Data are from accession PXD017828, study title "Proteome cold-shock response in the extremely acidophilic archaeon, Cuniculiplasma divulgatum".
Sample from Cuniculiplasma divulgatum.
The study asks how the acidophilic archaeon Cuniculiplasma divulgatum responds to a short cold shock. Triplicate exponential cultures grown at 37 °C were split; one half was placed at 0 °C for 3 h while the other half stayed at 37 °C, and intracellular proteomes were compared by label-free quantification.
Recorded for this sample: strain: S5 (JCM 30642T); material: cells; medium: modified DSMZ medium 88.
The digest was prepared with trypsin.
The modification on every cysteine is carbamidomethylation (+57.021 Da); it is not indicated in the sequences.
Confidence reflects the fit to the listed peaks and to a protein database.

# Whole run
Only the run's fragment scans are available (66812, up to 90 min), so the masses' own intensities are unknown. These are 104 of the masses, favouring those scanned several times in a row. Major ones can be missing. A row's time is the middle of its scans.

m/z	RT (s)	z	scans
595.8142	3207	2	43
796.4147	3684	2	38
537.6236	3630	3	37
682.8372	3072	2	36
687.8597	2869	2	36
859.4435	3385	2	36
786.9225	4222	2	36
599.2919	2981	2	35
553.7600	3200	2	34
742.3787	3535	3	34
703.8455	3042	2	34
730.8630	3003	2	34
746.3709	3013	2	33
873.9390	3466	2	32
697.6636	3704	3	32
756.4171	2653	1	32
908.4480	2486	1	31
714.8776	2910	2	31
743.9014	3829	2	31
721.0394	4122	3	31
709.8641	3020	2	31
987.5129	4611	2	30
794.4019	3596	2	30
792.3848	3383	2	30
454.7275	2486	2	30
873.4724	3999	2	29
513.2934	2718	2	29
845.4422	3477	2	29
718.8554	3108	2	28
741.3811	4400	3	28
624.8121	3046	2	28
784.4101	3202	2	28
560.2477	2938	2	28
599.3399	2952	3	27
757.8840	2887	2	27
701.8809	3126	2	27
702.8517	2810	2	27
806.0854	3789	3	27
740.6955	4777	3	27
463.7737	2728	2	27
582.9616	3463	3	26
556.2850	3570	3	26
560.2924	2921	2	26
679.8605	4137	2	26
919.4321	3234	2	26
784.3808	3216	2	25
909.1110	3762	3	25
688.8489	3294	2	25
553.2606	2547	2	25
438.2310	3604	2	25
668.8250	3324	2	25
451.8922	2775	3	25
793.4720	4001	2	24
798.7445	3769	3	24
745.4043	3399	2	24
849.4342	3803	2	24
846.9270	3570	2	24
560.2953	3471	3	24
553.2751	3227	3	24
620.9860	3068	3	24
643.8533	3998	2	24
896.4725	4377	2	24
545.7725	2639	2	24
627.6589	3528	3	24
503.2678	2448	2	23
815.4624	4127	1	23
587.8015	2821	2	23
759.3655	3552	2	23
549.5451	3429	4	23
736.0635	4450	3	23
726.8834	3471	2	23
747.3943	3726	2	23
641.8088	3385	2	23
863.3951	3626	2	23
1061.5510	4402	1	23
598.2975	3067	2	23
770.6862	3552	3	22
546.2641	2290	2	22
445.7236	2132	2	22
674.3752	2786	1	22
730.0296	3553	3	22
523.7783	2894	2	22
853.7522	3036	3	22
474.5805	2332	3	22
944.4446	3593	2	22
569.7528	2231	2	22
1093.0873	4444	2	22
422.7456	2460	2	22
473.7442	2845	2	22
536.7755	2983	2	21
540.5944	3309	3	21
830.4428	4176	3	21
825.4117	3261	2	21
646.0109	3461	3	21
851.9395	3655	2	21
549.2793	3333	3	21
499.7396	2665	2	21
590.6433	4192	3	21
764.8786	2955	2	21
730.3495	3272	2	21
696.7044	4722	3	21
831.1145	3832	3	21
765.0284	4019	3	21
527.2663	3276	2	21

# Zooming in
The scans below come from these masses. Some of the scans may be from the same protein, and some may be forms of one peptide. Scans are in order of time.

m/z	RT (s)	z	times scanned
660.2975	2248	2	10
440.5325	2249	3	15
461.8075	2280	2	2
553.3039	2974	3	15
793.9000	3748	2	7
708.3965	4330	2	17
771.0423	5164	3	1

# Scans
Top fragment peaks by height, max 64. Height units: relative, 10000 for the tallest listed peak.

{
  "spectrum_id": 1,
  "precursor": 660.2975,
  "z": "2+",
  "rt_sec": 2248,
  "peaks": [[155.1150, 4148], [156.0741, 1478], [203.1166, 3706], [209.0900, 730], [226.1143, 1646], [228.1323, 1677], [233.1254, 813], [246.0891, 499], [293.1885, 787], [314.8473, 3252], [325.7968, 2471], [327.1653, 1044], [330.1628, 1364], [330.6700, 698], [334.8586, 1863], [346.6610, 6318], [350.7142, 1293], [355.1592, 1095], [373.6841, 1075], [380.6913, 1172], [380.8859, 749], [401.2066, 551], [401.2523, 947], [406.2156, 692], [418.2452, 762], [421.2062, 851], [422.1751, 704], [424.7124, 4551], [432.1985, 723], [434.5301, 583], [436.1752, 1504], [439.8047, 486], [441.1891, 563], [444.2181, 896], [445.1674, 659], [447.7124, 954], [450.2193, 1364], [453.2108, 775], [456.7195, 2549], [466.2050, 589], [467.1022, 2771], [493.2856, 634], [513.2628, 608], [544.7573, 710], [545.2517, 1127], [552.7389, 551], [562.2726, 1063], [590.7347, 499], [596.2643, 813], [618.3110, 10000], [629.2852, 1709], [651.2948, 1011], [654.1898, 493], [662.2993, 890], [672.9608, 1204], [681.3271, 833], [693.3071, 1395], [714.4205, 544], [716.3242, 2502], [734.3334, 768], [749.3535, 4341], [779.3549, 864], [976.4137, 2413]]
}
ID: ETLDDSPYSHR (90%)
Ion assignments: 562.27 -> y4; 330.16 -> y5(2+); 373.68 -> y6(2+); 976.41 -> y8; 545.25 -> y9(2+); 651.29 -> prec-18(2+)

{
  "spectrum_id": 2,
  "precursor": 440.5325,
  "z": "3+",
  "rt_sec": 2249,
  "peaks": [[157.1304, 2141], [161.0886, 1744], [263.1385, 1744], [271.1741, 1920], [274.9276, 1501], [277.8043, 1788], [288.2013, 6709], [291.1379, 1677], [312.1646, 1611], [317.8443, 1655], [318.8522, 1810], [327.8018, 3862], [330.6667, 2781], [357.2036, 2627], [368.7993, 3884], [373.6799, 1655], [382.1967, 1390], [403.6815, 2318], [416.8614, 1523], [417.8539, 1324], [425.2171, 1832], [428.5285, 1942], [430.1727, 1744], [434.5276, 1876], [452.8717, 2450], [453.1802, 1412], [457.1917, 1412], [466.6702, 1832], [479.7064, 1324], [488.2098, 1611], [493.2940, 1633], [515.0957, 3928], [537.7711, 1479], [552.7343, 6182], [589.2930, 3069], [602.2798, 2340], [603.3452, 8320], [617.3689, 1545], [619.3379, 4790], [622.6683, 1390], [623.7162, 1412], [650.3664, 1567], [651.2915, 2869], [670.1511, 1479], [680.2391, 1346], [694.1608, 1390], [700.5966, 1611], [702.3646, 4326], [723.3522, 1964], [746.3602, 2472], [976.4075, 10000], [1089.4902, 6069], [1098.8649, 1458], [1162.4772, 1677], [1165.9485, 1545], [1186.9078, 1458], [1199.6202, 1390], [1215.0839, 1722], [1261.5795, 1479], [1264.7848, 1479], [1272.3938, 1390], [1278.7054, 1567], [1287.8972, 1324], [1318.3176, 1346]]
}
ID: ETLDDSPYSHR (90%)
Ion assignments: 746.36 -> y6; 373.68 -> y6(2+); 976.41 -> y8; 1089.49 -> y9; 479.71 -> y8-18(2+); 434.53 -> prec-18(3+)

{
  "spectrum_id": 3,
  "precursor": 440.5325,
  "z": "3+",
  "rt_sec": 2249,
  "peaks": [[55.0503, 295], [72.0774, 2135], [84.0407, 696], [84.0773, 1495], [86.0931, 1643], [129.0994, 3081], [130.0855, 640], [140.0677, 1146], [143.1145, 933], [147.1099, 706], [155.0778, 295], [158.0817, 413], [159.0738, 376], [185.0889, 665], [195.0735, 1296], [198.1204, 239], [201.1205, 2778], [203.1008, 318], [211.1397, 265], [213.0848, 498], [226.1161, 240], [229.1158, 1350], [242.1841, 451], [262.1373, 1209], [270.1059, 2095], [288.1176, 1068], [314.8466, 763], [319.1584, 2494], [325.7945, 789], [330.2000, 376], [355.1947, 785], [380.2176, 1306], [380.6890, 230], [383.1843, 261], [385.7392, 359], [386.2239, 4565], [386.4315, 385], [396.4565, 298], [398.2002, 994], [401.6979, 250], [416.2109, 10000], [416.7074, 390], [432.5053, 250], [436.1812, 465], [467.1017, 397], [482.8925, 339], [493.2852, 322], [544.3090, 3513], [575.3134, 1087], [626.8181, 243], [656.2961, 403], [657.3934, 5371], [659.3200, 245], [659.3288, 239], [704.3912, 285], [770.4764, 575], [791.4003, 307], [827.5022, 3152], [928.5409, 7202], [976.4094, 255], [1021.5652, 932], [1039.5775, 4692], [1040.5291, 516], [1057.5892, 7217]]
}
ID: ETLDDSPYSHR (60%)
Ion assignments: 659.33 -> y5; 976.41 -> y8; 213.08 -> b2-18; 203.10 -> a2

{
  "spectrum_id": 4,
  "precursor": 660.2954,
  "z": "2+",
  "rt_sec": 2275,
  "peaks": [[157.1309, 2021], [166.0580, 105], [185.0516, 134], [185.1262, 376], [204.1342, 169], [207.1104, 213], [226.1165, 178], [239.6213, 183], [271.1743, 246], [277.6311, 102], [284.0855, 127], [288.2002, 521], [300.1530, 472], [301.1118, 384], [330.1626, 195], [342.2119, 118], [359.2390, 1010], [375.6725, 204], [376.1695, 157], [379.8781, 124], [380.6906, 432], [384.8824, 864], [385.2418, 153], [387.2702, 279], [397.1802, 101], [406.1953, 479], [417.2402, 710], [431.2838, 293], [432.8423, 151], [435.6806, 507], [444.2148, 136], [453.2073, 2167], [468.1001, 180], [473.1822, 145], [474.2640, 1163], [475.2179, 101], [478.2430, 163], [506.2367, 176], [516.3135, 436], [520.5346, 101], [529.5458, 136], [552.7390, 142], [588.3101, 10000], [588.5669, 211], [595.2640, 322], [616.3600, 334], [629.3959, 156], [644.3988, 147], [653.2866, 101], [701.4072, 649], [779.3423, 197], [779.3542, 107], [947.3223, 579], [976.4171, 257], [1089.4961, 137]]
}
ID: ETLDDSPYSHR (90%)
Ion assignments: 330.16 -> y5(2+); 976.42 -> y8; 1089.50 -> y9

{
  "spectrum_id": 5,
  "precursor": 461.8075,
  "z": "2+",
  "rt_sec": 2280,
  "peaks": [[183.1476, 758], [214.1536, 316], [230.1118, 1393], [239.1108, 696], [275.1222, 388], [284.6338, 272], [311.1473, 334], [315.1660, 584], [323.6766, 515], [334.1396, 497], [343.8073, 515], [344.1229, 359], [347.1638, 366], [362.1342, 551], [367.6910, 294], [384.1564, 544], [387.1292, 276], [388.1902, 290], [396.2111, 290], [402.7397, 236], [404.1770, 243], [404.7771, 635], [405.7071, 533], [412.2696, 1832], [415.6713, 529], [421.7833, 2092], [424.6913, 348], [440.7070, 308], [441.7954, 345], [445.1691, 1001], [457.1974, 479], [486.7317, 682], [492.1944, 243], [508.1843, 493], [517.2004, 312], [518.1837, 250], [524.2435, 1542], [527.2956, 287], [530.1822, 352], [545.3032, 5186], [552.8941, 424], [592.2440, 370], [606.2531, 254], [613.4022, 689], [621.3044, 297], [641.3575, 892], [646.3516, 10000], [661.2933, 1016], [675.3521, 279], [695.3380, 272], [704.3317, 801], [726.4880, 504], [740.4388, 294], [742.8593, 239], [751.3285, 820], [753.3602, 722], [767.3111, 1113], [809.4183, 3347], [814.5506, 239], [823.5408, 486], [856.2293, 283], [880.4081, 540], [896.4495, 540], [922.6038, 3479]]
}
ID: VPILQKPK (90%)
Ion assignments: 613.40 -> y5; 726.49 -> y6; 823.54 -> y7; 412.27 -> y7(2+); 922.60 -> prec

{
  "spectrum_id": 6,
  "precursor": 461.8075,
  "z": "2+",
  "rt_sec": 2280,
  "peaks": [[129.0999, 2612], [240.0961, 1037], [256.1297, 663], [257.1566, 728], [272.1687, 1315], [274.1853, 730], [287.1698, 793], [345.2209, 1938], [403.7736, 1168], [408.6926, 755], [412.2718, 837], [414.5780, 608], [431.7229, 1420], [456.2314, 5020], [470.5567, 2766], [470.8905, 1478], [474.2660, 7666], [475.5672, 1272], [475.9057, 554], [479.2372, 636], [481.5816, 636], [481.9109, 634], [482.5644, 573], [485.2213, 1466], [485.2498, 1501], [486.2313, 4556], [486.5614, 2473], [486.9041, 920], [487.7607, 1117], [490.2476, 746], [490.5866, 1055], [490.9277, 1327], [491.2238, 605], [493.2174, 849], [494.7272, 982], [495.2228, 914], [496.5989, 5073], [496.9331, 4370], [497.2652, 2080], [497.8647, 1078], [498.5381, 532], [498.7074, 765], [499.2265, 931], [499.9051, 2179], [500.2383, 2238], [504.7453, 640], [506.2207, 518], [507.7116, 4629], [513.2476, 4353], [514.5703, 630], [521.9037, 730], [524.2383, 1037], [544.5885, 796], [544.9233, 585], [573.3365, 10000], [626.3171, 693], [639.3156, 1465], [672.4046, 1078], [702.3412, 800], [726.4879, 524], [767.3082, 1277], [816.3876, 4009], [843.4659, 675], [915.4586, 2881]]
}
ID: VPILQKPK (90%)
Ion assignments: 726.49 -> y6; 412.27 -> y7(2+)

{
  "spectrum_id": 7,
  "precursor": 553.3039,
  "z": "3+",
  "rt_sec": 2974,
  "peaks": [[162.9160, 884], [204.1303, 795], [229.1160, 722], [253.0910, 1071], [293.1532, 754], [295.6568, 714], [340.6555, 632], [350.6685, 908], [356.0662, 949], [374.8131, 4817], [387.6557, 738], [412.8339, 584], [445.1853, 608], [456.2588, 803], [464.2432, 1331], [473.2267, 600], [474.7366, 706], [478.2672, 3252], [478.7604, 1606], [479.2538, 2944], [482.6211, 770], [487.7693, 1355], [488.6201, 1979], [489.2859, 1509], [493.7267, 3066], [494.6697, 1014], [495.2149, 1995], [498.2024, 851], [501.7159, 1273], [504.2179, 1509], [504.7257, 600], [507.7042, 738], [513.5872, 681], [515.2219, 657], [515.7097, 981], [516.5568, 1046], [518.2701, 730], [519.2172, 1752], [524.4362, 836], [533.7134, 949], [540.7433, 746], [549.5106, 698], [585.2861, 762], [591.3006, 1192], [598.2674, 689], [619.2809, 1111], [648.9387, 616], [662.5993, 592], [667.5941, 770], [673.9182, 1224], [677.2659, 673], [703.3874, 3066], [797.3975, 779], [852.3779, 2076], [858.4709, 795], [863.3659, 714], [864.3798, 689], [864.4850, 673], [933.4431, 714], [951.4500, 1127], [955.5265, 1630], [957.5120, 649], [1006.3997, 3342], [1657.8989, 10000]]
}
ID: GIIHGPQPGAVENAIGK (60%)
Ion assignments: 204.13 -> y2; 858.47 -> y9; 955.53 -> y10; 478.27 -> y10(2+); 703.39 -> b7; 1657.90 -> prec

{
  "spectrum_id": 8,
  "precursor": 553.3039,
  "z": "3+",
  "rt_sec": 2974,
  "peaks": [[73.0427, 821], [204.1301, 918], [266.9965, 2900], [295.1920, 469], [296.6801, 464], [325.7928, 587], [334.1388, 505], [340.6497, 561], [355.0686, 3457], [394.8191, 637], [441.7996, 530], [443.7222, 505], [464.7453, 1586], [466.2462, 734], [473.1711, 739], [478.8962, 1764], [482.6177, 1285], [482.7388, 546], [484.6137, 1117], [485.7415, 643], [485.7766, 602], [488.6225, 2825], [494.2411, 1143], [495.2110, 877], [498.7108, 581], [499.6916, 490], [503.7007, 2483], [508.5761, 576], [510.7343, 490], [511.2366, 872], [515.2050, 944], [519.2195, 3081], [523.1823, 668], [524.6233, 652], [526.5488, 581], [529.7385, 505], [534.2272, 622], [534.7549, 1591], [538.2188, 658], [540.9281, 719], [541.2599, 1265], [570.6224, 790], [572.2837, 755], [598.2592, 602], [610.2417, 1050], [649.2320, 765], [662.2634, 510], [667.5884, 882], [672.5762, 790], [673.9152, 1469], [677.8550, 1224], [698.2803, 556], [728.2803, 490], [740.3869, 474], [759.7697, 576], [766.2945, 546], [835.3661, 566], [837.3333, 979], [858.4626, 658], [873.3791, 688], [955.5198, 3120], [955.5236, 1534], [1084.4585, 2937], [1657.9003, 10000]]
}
ID: GIIHGPQPGAVENAIGK (60%)
Ion assignments: 858.46 -> y9; 955.52 -> y10; 464.75 -> b10(2+); 1657.90 -> prec

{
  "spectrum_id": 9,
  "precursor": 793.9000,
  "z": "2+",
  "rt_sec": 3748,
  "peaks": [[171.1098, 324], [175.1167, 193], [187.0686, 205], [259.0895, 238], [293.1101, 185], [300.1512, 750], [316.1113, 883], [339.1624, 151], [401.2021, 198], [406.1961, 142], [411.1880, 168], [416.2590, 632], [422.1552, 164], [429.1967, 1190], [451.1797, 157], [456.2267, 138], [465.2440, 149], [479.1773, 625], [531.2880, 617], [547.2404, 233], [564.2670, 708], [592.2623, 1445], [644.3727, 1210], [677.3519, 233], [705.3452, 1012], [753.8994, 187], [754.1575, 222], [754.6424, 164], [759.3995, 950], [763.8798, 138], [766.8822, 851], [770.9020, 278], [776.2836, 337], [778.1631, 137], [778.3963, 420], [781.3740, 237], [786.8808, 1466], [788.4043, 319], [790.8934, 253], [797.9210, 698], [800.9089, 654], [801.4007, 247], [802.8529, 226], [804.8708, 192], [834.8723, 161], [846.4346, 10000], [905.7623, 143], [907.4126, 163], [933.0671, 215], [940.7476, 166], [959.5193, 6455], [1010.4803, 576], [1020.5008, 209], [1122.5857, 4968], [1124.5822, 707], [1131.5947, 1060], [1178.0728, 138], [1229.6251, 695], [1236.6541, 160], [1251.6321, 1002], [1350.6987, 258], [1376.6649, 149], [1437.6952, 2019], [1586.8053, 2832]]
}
ID: none found

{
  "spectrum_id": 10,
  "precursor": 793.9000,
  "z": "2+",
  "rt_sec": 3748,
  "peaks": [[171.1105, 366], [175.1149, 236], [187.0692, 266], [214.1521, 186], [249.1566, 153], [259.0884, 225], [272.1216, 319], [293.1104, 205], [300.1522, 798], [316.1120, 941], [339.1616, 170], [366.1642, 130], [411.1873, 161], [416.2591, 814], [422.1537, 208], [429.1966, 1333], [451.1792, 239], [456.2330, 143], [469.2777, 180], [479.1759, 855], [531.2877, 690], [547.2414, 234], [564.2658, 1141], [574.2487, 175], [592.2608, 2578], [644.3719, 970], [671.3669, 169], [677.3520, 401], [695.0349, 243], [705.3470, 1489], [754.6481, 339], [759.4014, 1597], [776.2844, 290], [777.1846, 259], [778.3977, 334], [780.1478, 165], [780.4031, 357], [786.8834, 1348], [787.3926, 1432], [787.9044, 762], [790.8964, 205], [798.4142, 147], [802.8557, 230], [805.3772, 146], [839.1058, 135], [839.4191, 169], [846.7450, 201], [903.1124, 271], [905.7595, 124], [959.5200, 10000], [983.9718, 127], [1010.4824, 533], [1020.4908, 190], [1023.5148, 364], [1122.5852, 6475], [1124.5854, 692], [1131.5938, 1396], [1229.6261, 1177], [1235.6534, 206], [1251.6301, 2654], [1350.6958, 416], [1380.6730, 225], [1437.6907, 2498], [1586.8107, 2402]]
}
ID: unknown

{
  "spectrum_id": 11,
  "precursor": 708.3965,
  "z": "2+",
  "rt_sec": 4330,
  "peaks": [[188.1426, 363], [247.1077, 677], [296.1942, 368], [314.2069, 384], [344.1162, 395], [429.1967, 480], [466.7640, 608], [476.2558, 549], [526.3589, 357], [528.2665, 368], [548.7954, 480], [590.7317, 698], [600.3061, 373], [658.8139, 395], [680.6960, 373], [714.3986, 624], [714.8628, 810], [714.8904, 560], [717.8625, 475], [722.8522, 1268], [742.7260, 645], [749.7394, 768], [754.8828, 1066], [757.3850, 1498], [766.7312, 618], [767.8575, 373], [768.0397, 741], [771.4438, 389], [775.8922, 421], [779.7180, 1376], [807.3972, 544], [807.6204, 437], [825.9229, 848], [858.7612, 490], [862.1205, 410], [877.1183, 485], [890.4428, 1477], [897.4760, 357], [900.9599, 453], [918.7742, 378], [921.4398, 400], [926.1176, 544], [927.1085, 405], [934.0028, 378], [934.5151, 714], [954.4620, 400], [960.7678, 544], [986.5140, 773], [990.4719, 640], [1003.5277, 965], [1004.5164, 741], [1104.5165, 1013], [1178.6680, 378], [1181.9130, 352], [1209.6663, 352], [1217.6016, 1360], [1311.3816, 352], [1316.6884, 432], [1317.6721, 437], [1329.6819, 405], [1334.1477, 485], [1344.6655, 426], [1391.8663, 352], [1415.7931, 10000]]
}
ID: LISVLGDIEFGPR (90%)
Ion assignments: 476.26 -> y4; 890.44 -> y8; 1003.53 -> y9; 314.21 -> b3; 526.36 -> b5; 296.19 -> b3-18; 1415.79 -> prec

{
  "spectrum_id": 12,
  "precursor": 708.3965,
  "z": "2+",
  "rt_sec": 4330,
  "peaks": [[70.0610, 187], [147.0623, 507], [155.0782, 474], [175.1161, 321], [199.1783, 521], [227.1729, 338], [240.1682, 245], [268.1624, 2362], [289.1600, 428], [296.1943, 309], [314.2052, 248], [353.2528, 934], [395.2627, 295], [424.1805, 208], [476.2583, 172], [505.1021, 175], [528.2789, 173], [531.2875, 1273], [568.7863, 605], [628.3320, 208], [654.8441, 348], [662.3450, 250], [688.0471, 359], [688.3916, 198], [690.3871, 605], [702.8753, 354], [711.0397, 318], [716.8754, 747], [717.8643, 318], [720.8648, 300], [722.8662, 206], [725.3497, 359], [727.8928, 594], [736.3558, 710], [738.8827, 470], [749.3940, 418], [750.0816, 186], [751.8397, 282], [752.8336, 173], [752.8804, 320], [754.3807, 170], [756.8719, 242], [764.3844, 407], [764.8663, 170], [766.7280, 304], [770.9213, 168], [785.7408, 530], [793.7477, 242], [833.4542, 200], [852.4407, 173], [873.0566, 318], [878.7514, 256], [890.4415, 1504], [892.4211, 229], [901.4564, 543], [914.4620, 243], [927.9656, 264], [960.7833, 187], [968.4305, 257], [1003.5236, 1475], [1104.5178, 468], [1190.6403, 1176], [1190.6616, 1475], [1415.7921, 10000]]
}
Same precursor as scan 11 and at about the same time. The peaks in common include scan 11's b3, y4, y8 and y9.
ID: LISVLGDIEFGPR (90%)
Ion assignments: 175.12 -> y1; 476.26 -> y4; 890.44 -> y8; 1003.52 -> y9; 227.17 -> b2; 314.21 -> b3; 296.19 -> b3-18; 395.26 -> b4-18; 199.18 -> a2

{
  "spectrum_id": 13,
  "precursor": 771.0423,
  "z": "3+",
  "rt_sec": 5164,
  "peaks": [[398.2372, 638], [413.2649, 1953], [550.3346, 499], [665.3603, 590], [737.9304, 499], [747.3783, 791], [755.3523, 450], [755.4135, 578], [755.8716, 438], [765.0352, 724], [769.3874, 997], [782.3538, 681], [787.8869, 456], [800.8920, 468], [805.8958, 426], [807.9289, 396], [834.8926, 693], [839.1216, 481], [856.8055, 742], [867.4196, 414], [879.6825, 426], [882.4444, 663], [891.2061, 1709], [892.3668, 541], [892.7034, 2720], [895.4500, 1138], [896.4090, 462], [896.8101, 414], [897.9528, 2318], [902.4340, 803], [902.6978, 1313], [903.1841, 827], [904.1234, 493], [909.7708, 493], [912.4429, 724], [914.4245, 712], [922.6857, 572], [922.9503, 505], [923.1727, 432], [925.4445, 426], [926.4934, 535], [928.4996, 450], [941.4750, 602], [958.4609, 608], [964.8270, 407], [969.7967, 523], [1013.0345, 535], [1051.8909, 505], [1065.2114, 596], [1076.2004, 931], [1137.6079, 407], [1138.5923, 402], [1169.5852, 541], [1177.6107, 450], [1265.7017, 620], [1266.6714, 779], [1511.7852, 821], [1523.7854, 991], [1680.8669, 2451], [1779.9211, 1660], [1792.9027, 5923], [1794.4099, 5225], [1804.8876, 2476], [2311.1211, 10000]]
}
ID: EGTDEVAVMIETYDHLFLTK (60%)
Ion assignments: 1137.61 -> y9; 755.87 -> y12(2+); 1680.87 -> y14; 1779.92 -> y15; 747.38 -> y12-17(2+); 765.04 -> prec-18(3+); 2311.12 -> prec

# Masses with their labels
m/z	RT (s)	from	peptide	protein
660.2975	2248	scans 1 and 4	ETLDDSPYSHR	Homogentisate 1,2-dioxygenase (A0A1N5U4W4)
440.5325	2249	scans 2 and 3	ETLDDSPYSHR	Homogentisate 1,2-dioxygenase (A0A1N5U4W4)
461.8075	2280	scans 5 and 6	VPILQKPK	Homogentisate 1,2-dioxygenase (A0A1N5U4W4)
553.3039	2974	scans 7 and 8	GIIHGPQPGAVENAIGK (uncertain)	Homogentisate 1,2-dioxygenase (A0A1N5U4W4), if the peptide is right
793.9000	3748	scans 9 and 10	unassigned	-
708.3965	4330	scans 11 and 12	LISVLGDIEFGPR	Homogentisate 1,2-dioxygenase (A0A1N5U4W4)
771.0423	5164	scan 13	EGTDEVAVMIETYDHLFLTK (uncertain)	Homogentisate 1,2-dioxygenase (A0A1N5U4W4), if the peptide is right

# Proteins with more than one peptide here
- Scans 1, 2, 4, 5, 6, 11 and 12: 3 peptides of Homogentisate 1,2-dioxygenase (CSP5_0801, A0A1N5U4W4). These scans cover residues 61-71, 130-142 and 198-205 of its 380 residues. Scans 3, 7, 8 and 13 may belong here too.